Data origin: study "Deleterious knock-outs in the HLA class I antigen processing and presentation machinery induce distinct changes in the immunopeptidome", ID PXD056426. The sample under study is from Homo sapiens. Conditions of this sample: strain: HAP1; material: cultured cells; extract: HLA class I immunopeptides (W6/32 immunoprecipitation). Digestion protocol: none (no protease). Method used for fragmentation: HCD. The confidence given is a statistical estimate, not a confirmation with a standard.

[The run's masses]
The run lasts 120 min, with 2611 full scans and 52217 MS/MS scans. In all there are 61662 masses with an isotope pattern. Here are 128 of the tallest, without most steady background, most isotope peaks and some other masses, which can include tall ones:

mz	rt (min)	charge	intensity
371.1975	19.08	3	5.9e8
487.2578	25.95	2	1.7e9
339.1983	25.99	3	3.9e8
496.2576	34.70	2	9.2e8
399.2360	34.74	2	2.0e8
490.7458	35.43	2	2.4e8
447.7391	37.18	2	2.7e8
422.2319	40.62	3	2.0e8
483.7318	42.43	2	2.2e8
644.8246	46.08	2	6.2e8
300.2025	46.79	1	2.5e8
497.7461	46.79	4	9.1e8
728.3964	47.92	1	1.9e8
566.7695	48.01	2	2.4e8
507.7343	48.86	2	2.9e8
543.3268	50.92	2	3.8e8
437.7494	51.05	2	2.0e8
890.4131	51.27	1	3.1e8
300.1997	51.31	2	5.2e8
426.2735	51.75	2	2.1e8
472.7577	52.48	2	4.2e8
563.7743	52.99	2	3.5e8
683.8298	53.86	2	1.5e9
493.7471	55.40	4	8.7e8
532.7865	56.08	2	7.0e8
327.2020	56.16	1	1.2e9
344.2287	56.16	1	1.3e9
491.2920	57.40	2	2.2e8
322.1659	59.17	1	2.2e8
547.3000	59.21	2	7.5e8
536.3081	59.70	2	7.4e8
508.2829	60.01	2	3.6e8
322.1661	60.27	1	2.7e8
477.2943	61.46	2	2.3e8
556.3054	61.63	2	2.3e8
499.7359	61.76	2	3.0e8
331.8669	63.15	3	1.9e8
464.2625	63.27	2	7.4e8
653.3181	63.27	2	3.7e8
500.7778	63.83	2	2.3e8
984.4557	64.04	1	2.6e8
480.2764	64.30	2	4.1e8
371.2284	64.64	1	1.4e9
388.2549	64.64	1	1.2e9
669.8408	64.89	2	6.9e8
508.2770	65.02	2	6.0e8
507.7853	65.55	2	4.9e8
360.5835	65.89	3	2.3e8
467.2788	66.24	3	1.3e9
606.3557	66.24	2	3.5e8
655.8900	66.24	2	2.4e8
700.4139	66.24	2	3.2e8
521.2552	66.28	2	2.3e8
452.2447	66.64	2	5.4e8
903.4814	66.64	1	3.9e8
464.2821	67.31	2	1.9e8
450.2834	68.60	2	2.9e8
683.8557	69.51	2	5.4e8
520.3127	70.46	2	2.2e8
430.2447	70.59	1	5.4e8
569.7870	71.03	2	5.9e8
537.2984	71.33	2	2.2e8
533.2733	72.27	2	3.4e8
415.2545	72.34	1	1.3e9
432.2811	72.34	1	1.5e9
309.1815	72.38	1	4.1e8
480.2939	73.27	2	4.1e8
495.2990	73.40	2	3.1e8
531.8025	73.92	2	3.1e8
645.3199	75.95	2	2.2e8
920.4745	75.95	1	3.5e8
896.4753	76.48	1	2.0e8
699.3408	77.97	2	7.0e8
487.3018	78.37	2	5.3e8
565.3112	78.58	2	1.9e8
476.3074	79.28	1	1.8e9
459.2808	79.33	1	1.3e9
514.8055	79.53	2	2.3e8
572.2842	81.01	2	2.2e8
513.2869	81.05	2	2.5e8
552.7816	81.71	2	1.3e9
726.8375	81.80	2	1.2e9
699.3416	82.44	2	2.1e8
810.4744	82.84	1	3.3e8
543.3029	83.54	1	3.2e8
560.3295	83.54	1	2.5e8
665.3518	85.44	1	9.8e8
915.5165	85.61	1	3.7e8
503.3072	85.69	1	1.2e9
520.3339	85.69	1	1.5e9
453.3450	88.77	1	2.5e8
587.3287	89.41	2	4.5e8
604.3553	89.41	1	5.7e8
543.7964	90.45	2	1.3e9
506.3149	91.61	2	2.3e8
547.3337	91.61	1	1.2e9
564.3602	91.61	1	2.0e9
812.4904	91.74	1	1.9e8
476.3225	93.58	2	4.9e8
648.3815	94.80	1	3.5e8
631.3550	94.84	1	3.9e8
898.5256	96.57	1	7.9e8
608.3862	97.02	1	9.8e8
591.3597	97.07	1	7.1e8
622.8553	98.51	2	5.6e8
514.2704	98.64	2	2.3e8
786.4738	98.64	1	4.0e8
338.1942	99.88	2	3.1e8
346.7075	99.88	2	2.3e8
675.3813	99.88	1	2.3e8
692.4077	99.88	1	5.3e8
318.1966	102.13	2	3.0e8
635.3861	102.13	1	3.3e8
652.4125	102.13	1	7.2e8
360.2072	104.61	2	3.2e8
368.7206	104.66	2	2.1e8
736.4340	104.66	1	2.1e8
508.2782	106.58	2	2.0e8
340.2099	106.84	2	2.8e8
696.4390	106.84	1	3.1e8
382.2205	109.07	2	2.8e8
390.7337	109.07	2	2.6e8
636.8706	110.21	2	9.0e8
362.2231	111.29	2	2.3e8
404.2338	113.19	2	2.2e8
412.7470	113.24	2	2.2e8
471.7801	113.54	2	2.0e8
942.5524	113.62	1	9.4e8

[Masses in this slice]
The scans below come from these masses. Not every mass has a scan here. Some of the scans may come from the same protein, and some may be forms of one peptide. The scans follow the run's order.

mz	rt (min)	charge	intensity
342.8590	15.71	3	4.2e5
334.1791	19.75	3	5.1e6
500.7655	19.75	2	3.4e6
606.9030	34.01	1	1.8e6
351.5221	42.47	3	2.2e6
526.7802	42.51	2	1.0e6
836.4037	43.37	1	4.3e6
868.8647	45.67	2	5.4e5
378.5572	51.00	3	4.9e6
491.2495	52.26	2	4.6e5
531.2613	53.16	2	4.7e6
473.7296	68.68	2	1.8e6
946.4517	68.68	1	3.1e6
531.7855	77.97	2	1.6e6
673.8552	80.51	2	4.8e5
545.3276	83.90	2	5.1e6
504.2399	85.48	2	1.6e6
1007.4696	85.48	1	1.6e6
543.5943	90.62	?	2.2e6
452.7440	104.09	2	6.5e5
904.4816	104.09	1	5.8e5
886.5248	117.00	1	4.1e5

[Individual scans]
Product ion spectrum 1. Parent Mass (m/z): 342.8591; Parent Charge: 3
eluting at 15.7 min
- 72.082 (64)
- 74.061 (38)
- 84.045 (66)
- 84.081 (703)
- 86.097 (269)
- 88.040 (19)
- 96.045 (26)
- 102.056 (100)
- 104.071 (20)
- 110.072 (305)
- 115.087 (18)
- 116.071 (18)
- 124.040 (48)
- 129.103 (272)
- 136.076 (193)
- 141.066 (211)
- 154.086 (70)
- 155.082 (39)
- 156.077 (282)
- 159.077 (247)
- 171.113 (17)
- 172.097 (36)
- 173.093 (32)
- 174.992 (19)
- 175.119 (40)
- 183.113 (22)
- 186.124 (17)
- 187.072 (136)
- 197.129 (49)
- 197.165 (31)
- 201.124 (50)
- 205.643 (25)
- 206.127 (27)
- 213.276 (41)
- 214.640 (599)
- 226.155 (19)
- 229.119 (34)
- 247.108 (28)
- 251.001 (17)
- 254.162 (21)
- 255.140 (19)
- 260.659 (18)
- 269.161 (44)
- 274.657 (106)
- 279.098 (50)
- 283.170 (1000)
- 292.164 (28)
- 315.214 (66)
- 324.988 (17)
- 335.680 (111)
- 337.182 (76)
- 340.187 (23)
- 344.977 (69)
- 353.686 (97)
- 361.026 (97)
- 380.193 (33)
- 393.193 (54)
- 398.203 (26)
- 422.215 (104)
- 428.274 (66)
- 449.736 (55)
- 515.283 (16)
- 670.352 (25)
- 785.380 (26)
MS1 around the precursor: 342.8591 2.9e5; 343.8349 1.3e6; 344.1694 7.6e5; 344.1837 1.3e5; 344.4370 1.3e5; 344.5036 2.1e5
Likeliest peptide: KLDSGKELH 99%
Source protein: Heat shock protein HSP 90-alpha (HSP90AA1, P07900) (or a close relative)
Identified fragments:
- Imm-E-18, 84.05
- Imm-K-17, 84.08
- Imm-L/I, 86.10
- Imm-D, 88.04
- Imm-E, 102.06
- Imm-H, 110.07
- y_1, 156.08
- y_4-17(2+), 255.14
- y_2, 269.16
- y_5(2+), 292.16
- y_6(2+), 335.68
- precursor-17(3+), 337.18
- b_3-17, 340.19
- y_3-18, 380.19
- y_7(2+), 393.19
- y_3, 398.20
- y_8(2+), 449.74
- y_6, 670.35
- y_7, 785.38

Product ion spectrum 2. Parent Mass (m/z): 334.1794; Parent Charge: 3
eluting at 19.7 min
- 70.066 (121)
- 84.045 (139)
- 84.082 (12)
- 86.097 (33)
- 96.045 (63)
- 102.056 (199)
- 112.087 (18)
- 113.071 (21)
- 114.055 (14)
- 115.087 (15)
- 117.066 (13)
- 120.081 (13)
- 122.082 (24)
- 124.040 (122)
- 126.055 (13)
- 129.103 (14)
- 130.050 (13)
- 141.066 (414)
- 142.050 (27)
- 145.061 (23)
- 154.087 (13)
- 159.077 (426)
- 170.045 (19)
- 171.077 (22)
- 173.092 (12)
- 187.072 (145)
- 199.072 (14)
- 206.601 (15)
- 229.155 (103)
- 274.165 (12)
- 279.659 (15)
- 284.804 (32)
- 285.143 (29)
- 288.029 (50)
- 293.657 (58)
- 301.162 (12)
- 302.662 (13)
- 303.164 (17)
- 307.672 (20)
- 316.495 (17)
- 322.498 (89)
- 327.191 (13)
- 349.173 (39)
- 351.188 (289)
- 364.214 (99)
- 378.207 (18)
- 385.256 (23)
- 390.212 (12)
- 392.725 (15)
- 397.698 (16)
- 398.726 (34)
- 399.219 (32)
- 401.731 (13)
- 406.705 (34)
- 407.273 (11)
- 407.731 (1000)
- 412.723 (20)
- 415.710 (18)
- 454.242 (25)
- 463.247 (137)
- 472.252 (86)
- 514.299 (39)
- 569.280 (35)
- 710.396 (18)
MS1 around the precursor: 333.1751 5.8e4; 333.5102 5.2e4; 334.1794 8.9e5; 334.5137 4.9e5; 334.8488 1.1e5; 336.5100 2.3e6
Likeliest peptide: GESGRERPL 98%
Source protein: Ubiquitin carboxyl-terminal hydrolase 11 (USP11, P51784)
Identified fragments:
- Imm-P, 70.07
- Imm-E-18, 84.05
- Imm-L/I, 86.10
- Imm-E, 102.06
- Imm-R-17, 112.09
- SG-28 internal, 117.07
- SG internal, 145.06
- a_2, 159.08
- b_2, 187.07
- y_2, 229.16
- SGR internal, 301.16
- y_5-17(2+), 327.19
- y_6(2+), 364.21
- y_3, 385.26
- y_7-18(2+), 398.73
- y_7-17(2+), 399.22
- y_7(2+), 407.73
- y_8-18(2+), 463.25
- y_8(2+), 472.25
- y_4, 514.30
- y_6-17, 710.40

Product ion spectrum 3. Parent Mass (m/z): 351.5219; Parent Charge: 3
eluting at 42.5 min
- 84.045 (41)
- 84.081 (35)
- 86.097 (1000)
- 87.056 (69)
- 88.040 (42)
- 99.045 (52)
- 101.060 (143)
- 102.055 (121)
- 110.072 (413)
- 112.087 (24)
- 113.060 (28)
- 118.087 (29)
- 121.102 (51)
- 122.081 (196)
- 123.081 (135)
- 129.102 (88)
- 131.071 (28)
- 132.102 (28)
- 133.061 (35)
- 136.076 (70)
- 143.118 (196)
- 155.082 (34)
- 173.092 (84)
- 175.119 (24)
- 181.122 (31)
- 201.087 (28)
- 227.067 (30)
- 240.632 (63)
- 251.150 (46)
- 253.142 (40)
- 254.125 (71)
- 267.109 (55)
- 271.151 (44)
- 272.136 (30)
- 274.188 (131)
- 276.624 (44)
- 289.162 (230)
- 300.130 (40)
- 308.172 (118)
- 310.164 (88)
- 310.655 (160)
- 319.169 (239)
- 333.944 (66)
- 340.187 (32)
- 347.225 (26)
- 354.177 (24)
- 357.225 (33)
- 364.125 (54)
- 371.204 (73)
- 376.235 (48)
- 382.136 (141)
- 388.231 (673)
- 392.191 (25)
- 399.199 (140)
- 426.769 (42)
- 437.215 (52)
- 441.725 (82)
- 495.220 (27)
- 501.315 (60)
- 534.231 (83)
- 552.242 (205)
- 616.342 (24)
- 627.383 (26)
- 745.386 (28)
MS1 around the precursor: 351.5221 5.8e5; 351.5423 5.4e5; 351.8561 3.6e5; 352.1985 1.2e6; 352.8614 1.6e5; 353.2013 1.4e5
Likeliest peptide: GLHEDLNRV 99%
Source protein: Ubiquitin carboxyl-terminal hydrolase 11 (USP11, P51784) (or a close relative)
Identified fragments:
- Imm-E-18, 84.05
- Imm-L/I, 86.10
- Imm-N, 87.06
- Imm-D, 88.04
- Imm-E, 102.06
- Imm-H, 110.07
- Imm-R-17, 112.09
- y_1, 118.09
- a_2, 143.12
- LH internal, 251.15
- HE internal, 267.11
- NR internal, 271.15
- y_2, 274.19
- b_5(2+), 276.62
- b_3, 308.17
- HED-18 internal, 364.13
- y_3-17, 371.20
- HED internal, 382.14
- y_3, 388.23
- b_4, 437.22
- y_7(2+), 441.73
- LHED internal, 495.22
- y_4, 501.32
- b_5-18, 534.23
- b_5, 552.24
- y_5, 616.34
- y_6, 745.39

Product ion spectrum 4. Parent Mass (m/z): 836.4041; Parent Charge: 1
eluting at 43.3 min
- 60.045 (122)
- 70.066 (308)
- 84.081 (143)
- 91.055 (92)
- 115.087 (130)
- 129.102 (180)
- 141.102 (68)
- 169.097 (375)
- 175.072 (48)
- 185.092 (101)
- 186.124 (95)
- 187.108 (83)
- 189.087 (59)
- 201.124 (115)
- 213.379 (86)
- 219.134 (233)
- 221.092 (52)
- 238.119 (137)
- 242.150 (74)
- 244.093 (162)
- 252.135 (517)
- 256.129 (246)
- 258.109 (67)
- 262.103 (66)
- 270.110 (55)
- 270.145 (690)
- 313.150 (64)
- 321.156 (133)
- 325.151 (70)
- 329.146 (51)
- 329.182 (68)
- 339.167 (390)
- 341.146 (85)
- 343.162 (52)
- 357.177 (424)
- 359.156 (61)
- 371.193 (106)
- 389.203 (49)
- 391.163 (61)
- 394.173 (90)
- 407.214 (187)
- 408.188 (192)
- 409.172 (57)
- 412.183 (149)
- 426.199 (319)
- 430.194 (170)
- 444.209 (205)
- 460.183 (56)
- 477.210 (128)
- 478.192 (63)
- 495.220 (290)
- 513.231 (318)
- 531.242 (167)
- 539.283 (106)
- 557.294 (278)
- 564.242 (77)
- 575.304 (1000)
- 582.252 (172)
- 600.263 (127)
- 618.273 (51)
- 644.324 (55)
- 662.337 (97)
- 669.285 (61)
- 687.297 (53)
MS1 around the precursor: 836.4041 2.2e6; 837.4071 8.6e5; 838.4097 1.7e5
Likeliest peptide: SSSPATSSL 99%
Source protein: Histone lysine demethylase PHF8 (PHF8, Q9UPP1)
Identified fragments:
- a_1, 60.05
- Imm-P, 70.07
- b_2, 175.07
- y_2-18, 201.12
- y_2, 219.13
- SPA-18 internal, 238.12
- PAT-18 internal, 252.14
- SPA internal, 256.13
- b_3, 262.10
- PAT internal, 270.15
- b_4-18, 341.15
- SSPA internal, 343.16
- SPAT internal, 357.18
- b_4, 359.16
- y_4-18, 389.20
- y_4, 407.21
- b_5-18, 412.18
- b_5, 430.19
- PATSS internal, 444.21
- b_6-18, 513.23
- b_6, 531.24
- y_6-18, 557.29
- y_6, 575.30
- b_7-18, 600.26
- b_7, 618.27
- y_7-18, 644.32
- y_7, 662.34
- b_8-18, 687.30

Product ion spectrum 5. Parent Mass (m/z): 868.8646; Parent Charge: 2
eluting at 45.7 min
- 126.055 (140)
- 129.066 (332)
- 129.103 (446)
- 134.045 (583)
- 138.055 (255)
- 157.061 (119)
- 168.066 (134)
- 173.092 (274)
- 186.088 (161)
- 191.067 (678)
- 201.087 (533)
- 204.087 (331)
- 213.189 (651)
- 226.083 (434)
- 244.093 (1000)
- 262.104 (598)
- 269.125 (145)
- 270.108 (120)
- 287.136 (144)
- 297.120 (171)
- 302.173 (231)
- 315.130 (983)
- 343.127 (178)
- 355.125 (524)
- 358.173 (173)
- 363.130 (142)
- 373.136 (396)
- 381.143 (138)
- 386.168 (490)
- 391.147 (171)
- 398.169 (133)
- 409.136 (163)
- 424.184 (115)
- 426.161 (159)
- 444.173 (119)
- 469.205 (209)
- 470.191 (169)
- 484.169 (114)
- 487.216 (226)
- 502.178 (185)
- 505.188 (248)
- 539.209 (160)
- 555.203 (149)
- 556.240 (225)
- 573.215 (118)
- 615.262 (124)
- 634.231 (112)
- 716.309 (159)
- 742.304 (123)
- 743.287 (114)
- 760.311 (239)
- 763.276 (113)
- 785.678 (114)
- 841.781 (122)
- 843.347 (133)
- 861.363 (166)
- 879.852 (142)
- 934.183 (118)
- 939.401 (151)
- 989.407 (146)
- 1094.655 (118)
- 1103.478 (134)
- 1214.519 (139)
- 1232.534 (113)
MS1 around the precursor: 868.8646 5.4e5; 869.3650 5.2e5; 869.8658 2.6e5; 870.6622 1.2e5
Likeliest peptide: AENATSGETLEENEAGD 99%
Source protein: Proliferation-associated protein 2G4 (PA2G4, Q9UQ80)
Identified fragments:
- AG internal, 129.07
- y_1, 134.05
- a_2, 173.09
- NA internal, 186.09
- y_2, 191.07
- b_2, 201.09
- y_3-18, 244.09
- y_3, 262.10
- a_3, 287.14
- b_3-18, 297.12
- b_3, 315.13
- a_4, 358.17
- y_4-18, 373.14
- b_4, 386.17
- y_4, 391.15
- ENEA internal, 444.17
- b_5-18, 469.21
- b_5-17, 470.19
- b_5, 487.22
- EENE internal, 502.18
- y_5, 505.19
- b_6-18, 556.24
- y_6, 634.23
- b_8-18, 742.30
- b_8-17, 743.29
- b_8, 760.31
- y_7, 763.28
- b_9-18, 843.35
- b_9, 861.36
- b_11, 1103.48
- b_12-18, 1214.52
- b_12, 1232.53

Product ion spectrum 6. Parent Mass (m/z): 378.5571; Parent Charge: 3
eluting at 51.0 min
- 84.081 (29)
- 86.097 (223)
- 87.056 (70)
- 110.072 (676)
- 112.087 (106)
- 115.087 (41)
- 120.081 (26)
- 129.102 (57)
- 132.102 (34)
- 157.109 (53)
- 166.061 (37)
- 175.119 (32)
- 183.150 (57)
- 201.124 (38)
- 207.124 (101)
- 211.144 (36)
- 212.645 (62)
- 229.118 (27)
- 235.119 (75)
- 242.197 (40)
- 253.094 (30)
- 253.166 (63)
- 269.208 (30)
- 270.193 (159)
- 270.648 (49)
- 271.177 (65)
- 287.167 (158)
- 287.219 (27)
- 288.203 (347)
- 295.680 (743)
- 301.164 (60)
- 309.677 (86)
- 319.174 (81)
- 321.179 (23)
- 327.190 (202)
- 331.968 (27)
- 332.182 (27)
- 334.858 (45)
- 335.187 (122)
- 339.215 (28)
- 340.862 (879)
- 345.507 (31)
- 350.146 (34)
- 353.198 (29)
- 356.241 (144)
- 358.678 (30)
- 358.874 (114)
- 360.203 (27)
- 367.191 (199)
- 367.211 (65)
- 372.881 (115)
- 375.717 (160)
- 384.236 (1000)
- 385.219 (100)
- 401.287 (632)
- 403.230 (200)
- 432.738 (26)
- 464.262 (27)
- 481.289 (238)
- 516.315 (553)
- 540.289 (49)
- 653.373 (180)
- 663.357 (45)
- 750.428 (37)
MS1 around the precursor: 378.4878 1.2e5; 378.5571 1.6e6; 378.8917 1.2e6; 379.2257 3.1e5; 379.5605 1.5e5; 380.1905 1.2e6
Likeliest peptide: RLNPHDIRL 99%
Source protein: E3 ubiquitin-protein ligase RNF19B (RNF19B, Q6ZMZ0)
Identified fragments:
- Imm-L/I, 86.10
- Imm-N, 87.06
- Imm-H, 110.07
- Imm-R-17, 112.09
- y_1, 132.10
- DI-28 internal, 201.12
- PH-28 internal, 207.12
- DI internal, 229.12
- PH internal, 235.12
- a_2, 242.20
- HD internal, 253.09
- b_2-17, 253.17
- b_2, 270.19
- y_2-17, 271.18
- y_2, 288.20
- b_5-17(2+), 301.16
- b_5(2+), 309.68
- y_5(2+), 327.19
- PHD internal, 350.15
- a_3, 356.24
- b_6-17(2+), 358.68
- b_6(2+), 367.19
- b_3-17, 367.21
- precursor-17(3+), 372.88
- y_6(2+), 375.72
- b_3, 384.24
- DIR internal, 385.22
- y_3, 401.29
- y_7(2+), 432.74
- b_4-17, 464.26
- b_4, 481.29
- y_4, 516.32
- y_5, 653.37
- y_6, 750.43

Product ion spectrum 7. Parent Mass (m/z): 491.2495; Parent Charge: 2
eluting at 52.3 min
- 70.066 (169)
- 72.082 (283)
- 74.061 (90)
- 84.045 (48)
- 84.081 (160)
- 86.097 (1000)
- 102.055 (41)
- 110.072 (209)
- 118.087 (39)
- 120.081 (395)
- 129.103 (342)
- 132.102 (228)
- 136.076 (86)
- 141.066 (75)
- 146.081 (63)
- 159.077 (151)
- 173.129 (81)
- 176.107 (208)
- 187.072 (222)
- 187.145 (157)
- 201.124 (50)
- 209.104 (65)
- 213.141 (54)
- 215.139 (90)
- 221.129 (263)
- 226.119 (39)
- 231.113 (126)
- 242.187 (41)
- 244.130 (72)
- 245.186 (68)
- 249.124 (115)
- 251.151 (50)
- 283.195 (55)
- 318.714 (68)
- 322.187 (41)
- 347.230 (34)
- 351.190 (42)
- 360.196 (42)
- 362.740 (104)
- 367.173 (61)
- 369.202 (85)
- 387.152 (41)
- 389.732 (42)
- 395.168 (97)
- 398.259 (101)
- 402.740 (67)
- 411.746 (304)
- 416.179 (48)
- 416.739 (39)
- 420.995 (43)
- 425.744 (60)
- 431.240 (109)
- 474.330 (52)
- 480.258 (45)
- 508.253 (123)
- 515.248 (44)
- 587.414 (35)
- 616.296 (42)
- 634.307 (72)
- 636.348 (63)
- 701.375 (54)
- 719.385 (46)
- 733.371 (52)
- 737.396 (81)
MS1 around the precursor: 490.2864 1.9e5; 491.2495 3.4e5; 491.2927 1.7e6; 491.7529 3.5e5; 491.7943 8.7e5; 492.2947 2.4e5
Likeliest peptide: FTVGDDKTV 95%
Source protein: DDB1- and CUL4-associated factor 13 (DCAF13, Q9NV06)
Identified fragments:
- Imm-V, 72.08
- Imm-T, 74.06
- Imm-K-17, 84.08
- y_1, 118.09
- Imm-F, 120.08
- y_2-18, 201.12
- a_2, 221.13
- b_2-18, 231.11
- b_2, 249.12
- y_3, 347.23
- VGDD internal, 387.15
- GDDK internal, 416.18
- y_6-18, 616.30
- y_6, 634.31
- y_7, 733.37
Likely also present: GEAHLKTIL (2+), giving y_1 132.10, b_2 187.07, y_2 245.19, b_4 395.17, y_4 474.33, b_5 508.25, y_5 587.41, b_6 636.35, b_7 737.40

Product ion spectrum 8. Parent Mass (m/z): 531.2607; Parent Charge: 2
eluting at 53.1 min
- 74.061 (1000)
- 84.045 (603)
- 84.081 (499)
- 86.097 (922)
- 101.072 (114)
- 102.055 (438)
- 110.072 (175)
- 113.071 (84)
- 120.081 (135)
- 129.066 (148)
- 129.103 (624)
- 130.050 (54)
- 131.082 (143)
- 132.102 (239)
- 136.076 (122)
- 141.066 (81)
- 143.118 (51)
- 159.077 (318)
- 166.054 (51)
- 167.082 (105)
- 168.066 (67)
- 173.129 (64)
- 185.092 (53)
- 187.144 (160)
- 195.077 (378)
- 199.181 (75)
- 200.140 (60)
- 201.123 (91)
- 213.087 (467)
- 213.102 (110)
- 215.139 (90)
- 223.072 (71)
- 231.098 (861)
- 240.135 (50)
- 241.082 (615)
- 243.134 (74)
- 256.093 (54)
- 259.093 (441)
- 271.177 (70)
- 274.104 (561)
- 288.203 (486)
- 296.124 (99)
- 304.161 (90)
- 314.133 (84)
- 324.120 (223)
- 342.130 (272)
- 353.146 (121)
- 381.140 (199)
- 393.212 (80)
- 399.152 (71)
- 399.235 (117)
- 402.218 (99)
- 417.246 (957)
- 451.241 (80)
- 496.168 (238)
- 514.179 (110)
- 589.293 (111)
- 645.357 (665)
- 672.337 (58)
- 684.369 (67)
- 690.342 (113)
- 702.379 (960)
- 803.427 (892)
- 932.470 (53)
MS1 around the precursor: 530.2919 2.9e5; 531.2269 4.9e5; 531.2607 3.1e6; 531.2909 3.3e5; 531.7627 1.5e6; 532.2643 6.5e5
Likeliest peptide: EETGDIERL 99%
Source protein: Homeobox protein SIX3 (SIX3, O95343)
Identified fragments:
- Imm-T, 74.06
- Imm-E-18, 84.05
- Imm-L/I, 86.10
- a_1, 102.06
- TG-28 internal, 131.08
- y_1, 132.10
- TG-18 internal, 141.07
- TG internal, 159.08
- IE-28 internal, 215.14
- a_2, 231.10
- b_2-18, 241.08
- IE internal, 243.13
- TGD-18 internal, 256.09
- b_2, 259.09
- y_2-17, 271.18
- TGD internal, 274.10
- y_2, 288.20
- b_3-18, 342.13
- y_7-18(2+), 393.21
- b_4-18, 399.15
- y_3-18, 399.24
- y_7(2+), 402.22
- y_3, 417.25
- b_5-18, 514.18
- y_5, 645.36
- y_6-18, 684.37
- y_6, 702.38
- y_7, 803.43
- y_8, 932.47

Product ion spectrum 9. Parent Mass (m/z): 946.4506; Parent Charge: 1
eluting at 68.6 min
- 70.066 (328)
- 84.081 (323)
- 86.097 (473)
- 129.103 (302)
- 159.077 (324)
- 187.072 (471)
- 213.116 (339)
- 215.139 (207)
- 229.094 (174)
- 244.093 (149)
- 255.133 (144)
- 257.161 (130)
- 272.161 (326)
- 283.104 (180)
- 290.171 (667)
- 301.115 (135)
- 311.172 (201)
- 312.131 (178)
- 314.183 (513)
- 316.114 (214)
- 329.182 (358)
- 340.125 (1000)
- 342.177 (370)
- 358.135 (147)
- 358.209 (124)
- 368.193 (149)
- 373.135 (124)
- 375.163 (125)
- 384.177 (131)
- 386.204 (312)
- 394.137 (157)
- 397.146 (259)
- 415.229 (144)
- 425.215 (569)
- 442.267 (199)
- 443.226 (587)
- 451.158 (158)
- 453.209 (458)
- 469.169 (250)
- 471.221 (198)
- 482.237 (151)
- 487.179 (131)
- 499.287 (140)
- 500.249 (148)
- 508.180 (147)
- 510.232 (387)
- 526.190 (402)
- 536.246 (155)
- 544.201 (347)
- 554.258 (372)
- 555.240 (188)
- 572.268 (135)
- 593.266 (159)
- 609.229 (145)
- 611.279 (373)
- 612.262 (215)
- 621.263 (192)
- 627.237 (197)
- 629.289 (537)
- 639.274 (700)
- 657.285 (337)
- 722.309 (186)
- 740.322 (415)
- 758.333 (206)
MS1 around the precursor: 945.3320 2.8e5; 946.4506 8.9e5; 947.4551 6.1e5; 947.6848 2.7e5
Likeliest peptide: GEEGGGGLTGL 99%
Source protein: TBC1 domain family member 8B (TBC1D8B, Q0IIM8)
Identified fragments:
- Imm-L/I, 86.10
- a_2, 159.08
- b_2, 187.07
- GGGG internal, 229.09
- EGG internal, 244.09
- y_3-18, 272.16
- y_3, 290.17
- EGGG internal, 301.12
- b_3, 316.11
- GGLT internal, 329.18
- b_4, 373.14
- y_5-18, 442.27
- b_6-18, 469.17
- b_6, 487.18
- y_6-18, 499.29
- b_7-18, 526.19
- b_7, 544.20
- a_8, 629.29
- b_8-18, 639.27
- b_8, 657.29
- b_9-18, 740.32
- b_9, 758.33

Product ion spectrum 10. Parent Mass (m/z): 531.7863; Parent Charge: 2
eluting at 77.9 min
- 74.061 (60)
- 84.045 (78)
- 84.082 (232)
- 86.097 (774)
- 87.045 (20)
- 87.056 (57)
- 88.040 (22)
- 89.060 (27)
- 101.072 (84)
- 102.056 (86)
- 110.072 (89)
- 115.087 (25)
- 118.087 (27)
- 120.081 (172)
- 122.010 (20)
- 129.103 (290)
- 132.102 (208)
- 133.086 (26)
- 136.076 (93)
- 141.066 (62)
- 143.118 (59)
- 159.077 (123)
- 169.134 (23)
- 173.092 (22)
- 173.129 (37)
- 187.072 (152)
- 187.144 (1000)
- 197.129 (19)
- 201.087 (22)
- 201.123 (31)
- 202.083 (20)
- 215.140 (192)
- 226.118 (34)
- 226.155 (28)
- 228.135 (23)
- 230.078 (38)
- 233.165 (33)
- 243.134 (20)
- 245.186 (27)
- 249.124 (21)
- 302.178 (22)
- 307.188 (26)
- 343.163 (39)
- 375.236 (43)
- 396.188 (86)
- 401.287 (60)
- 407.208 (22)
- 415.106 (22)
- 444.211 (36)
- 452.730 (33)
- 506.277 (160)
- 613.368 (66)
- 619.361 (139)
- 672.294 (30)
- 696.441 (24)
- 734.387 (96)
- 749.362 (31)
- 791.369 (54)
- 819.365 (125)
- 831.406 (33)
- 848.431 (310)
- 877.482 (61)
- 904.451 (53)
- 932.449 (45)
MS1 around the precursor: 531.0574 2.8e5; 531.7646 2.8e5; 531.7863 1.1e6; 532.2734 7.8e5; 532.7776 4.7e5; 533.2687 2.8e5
Likeliest peptide: TLNDIMTRV 99%
Source protein: Nuclear factor related to kappa-B-binding protein (NFRKB, Q6P4R8)
Identified fragments:
- a_1, 74.06
- Imm-L/I, 86.10
- Imm-N, 87.06
- Imm-D, 88.04
- y_1, 118.09
- a_2, 187.14
- b_2-18, 197.13
- ND-28 internal, 202.08
- b_2, 215.14
- LN internal, 228.14
- ND internal, 230.08
- LND internal, 343.16
- y_3, 375.24
- b_4, 444.21
- y_4, 506.28
- y_5, 619.36
- y_6, 734.39
- y_7-17, 831.41
- y_7, 848.43

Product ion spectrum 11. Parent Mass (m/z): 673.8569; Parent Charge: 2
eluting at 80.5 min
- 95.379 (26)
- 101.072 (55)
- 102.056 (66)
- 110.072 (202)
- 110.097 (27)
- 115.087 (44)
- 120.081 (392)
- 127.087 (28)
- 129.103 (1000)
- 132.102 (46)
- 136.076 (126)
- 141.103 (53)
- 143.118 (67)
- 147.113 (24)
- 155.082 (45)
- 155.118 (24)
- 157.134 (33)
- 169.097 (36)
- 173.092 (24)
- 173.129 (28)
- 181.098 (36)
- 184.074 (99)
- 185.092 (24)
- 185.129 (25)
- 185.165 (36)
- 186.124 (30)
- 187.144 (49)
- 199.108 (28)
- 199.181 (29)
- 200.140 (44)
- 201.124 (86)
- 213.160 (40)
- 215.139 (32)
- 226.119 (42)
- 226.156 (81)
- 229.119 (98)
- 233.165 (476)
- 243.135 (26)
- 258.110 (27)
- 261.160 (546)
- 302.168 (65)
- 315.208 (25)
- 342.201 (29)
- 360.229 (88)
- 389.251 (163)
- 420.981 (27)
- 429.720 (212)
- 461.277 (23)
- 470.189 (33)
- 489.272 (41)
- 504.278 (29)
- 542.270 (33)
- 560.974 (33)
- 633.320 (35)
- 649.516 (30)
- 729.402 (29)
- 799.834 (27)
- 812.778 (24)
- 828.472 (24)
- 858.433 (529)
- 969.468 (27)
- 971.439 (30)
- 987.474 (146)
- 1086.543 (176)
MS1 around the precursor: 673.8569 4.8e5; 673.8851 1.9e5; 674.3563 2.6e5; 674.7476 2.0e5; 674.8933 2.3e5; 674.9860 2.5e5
Likeliest peptide: FLVEPQEDTRL 99%
Source protein: Ubiquitin carboxyl-terminal hydrolase 11 (USP11, P51784)
Identified fragments:
- Imm-Q, 101.07
- Imm-E, 102.06
- Imm-F, 120.08
- y_1, 132.10
- LV-28 internal, 185.17
- VE-28 internal, 201.12
- LV internal, 213.16
- PQ internal, 226.12
- VE internal, 229.12
- a_2, 233.17
- QE internal, 258.11
- b_2, 261.16
- LVE internal, 342.20
- b_3, 360.23
- y_3, 389.25
- y_7(2+), 429.72
- a_4, 461.28
- PQED internal, 470.19
- b_4, 489.27
- y_4, 504.28
- y_5, 633.32
- y_7, 858.43
- y_8-18, 969.47
- y_8, 987.47
- y_9, 1086.54

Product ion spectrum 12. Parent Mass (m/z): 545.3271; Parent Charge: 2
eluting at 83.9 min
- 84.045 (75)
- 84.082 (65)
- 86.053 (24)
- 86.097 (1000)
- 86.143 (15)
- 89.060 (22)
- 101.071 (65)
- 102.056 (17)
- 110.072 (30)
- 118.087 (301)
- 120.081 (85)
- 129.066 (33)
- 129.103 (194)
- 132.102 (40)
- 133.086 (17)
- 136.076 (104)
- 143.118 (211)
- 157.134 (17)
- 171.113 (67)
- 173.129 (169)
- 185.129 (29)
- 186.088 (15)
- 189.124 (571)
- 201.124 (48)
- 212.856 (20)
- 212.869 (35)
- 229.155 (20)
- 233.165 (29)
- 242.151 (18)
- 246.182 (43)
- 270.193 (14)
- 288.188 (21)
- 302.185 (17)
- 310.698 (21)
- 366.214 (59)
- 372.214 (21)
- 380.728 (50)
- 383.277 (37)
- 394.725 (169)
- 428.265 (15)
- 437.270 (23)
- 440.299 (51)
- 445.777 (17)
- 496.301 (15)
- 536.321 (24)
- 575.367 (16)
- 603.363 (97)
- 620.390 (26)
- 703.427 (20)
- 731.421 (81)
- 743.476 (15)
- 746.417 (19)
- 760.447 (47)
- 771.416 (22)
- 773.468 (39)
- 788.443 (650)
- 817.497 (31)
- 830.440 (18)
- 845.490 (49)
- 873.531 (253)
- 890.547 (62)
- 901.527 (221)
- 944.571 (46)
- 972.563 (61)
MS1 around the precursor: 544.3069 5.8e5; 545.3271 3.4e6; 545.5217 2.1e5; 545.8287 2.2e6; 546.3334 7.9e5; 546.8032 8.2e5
Likeliest peptide: RLLGYQGIAV 99%
Source protein: Cytoplasmic FMR1-interacting protein 1 (CYFIP1, Q7L576) (or a close relative)
Identified fragments:
- Imm-Q-17, 84.05
- Imm-L/I, 86.10
- Imm-Q, 101.07
- y_1, 118.09
- Imm-Y, 136.08
- IA-28 internal, 157.13
- y_2-18, 171.11
- IA internal, 185.13
- QG internal, 186.09
- y_2, 189.12
- GIA internal, 242.15
- b_2, 270.19
- b_5(2+), 302.19
- b_6(2+), 366.21
- b_3, 383.28
- b_7(2+), 394.73
- b_4, 440.30
- precursor-18(2+), 536.32
- a_5, 575.37
- b_5, 603.36
- a_6, 703.43
- b_6, 731.42
- a_7, 760.45
- b_7-17, 771.42
- b_7, 788.44
- a_8, 873.53
- b_8, 901.53
- a_9, 944.57
- b_9, 972.56

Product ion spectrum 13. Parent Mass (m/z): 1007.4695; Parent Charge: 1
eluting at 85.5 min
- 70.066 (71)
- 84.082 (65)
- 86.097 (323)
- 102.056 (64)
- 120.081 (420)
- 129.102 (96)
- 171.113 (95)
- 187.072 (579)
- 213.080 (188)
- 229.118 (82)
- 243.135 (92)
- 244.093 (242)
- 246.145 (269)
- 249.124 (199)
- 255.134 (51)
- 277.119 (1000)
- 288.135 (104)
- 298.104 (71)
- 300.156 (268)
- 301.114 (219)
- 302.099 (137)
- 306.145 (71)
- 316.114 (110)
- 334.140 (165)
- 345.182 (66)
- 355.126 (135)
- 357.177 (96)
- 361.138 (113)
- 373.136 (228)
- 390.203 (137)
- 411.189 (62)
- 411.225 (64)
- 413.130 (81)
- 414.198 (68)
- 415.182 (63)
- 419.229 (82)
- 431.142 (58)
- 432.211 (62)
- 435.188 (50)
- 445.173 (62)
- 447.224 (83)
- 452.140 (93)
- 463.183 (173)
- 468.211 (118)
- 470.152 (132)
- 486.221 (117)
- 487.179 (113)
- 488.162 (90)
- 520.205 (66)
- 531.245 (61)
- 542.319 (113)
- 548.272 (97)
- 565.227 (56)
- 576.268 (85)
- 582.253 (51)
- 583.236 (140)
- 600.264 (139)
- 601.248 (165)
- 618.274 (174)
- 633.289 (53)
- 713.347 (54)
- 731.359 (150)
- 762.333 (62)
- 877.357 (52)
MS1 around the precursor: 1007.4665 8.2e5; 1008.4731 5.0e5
Likeliest peptide: FEIGEGENL 99%
Source protein: Peptidyl-prolyl cis-trans isomerase FKBP4 (FKBP4, Q02790)
Identified fragments:
- Imm-L/I, 86.10
- Imm-E, 102.06
- Imm-F, 120.08
- GEG internal, 244.09
- y_2, 246.15
- a_2, 249.12
- b_2, 277.12
- EGE-18 internal, 298.10
- EIG internal, 300.16
- GEN internal, 301.11
- EGE internal, 316.11
- y_3-18, 357.18
- GEGE internal, 373.14
- b_3, 390.20
- y_4-18, 414.20
- y_4-17, 415.18
- a_4, 419.23
- y_4, 432.21
- b_4, 447.22
- a_5, 548.27
- b_5, 576.27
- y_6-18, 600.26
- y_6-17, 601.25
- y_6, 618.27
- b_6, 633.29
- y_7-18, 713.35
- y_7, 731.36
- b_7, 762.33

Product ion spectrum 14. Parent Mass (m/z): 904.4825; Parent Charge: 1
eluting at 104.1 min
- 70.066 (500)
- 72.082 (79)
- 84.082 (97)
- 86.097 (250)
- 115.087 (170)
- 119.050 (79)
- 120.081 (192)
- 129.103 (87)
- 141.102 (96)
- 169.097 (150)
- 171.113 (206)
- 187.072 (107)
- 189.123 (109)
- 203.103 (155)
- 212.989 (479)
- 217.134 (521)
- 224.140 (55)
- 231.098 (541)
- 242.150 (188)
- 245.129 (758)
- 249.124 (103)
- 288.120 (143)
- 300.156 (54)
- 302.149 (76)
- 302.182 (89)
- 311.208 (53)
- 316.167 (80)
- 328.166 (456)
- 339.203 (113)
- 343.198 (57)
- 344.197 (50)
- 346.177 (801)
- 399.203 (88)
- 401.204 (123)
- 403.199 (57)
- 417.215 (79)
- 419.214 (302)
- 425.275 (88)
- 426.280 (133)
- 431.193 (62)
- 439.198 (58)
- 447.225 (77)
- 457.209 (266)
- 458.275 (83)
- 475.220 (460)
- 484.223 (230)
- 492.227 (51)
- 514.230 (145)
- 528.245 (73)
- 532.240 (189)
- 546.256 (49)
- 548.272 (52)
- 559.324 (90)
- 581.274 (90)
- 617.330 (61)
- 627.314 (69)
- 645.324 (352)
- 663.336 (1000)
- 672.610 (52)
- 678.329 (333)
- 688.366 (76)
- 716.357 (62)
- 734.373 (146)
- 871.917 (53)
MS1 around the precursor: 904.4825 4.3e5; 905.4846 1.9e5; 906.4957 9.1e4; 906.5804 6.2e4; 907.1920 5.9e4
Likeliest peptide: GLAPFTEGI 99%
Source protein: Apolipoprotein L2 (APOL2, Q9BQE5)
Identified fragments:
- Imm-P, 70.07
- Imm-L/I, 86.10
- Imm-F, 120.08
- b_2, 171.11
- y_2, 189.12
- b_3, 242.15
- TEG internal, 288.12
- y_3-18, 300.16
- a_4, 311.21
- APF internal, 316.17
- PFT-18 internal, 328.17
- b_4, 339.20
- PFT internal, 346.18
- y_4-18, 401.20
- APFT internal, 417.22
- y_4, 419.21
- PFTE internal, 475.22
- PFTEG internal, 532.24
- y_5-18, 548.27
- y_6-18, 645.32
- y_6, 663.34
- a_7, 688.37
- b_7, 716.36
- y_7, 734.37

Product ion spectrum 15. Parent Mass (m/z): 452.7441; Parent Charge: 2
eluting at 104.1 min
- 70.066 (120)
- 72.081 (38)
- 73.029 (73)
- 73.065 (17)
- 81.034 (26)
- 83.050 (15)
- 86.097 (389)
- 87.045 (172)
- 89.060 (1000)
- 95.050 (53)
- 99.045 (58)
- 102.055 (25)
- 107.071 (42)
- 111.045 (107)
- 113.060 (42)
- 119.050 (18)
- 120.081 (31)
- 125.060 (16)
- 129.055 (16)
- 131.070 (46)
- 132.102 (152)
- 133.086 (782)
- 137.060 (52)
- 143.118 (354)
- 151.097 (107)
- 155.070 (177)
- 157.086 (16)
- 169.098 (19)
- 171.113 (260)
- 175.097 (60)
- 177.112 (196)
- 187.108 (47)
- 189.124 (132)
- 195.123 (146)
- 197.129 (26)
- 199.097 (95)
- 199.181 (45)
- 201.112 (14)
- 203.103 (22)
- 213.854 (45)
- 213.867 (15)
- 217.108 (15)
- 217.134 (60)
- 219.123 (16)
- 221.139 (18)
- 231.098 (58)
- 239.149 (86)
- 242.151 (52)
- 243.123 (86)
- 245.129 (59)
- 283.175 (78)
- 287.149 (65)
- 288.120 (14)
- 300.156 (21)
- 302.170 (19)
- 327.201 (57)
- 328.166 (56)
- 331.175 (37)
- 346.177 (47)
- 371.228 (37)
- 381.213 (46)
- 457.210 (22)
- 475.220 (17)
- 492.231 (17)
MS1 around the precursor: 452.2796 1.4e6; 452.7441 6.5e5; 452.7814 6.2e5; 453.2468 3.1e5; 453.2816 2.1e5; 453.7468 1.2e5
Same neutral mass as scan 14, at another charge and at about the same time. Recurring here: scan 14's b_2, b_3 and y_2.
Likeliest peptide: GLAPFTEGI 85%
Source protein: Apolipoprotein L2 (APOL2, Q9BQE5)
Identified fragments:
- Imm-P, 70.07
- Imm-L/I, 86.10
- Imm-E, 102.06
- Imm-F, 120.08
- y_1, 132.10
- a_2, 143.12
- b_2, 171.11
- y_2, 189.12
- b_3, 242.15
- TEG internal, 288.12
- y_3-18, 300.16
- PFT-18 internal, 328.17
- PFT internal, 346.18
- PFTE internal, 475.22

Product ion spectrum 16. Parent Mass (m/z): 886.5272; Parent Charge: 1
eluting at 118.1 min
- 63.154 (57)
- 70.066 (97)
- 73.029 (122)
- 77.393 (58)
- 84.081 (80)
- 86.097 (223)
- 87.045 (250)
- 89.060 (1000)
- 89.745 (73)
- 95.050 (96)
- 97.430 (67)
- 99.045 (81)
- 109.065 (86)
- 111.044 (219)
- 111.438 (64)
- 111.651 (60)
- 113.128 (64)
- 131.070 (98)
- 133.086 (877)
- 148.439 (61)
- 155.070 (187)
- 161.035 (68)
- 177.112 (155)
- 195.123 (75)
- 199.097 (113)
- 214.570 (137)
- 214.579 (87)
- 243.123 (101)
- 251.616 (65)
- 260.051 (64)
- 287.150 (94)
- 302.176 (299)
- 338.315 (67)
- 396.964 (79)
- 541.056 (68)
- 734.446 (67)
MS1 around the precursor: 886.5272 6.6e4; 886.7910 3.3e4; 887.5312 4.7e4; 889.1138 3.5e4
Likeliest peptide: no confident match

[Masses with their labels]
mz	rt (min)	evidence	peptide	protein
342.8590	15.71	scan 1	KLDSGKELH	HSP90AA1 (or a close relative)
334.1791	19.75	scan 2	GESGRERPL	USP11
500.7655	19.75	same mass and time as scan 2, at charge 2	GESGRERPL	USP11
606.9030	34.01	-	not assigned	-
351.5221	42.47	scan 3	GLHEDLNRV	USP11 (or a close relative)
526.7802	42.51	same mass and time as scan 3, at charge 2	GLHEDLNRV	USP11 (or a close relative)
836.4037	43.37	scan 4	SSSPATSSL	PHF8
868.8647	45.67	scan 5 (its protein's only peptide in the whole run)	AENATSGETLEENEAGD	PA2G4 (rests on one peptide)
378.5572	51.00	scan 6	RLNPHDIRL	RNF19B
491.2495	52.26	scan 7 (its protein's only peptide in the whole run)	FTVGDDKTV	DCAF13 (rests on one peptide)
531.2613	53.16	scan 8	EETGDIERL	SIX3
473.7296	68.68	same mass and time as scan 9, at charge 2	GEEGGGGLTGL	TBC1D8B
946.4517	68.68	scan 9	GEEGGGGLTGL	TBC1D8B
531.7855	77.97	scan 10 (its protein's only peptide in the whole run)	TLNDIMTRV	NFRKB (rests on one peptide)
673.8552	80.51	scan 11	FLVEPQEDTRL	USP11
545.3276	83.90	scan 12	RLLGYQGIAV	CYFIP1 (or a close relative)
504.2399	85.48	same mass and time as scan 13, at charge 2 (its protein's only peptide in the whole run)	FEIGEGENL	FKBP4 (rests on one peptide)
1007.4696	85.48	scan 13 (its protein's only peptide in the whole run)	FEIGEGENL	FKBP4 (rests on one peptide)
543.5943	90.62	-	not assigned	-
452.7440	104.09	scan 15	GLAPFTEGI	APOL2
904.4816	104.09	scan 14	GLAPFTEGI	APOL2
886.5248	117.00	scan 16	not assigned	-

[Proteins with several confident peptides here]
- Scans 2, 3 and 11: 3 peptides of Ubiquitin carboxyl-terminal hydrolase 11 (USP11, P51784). These scans cover residues 88-96, 232-242 and 411-419 of its 963 residues. 1 of the peptides could also come from a close relative.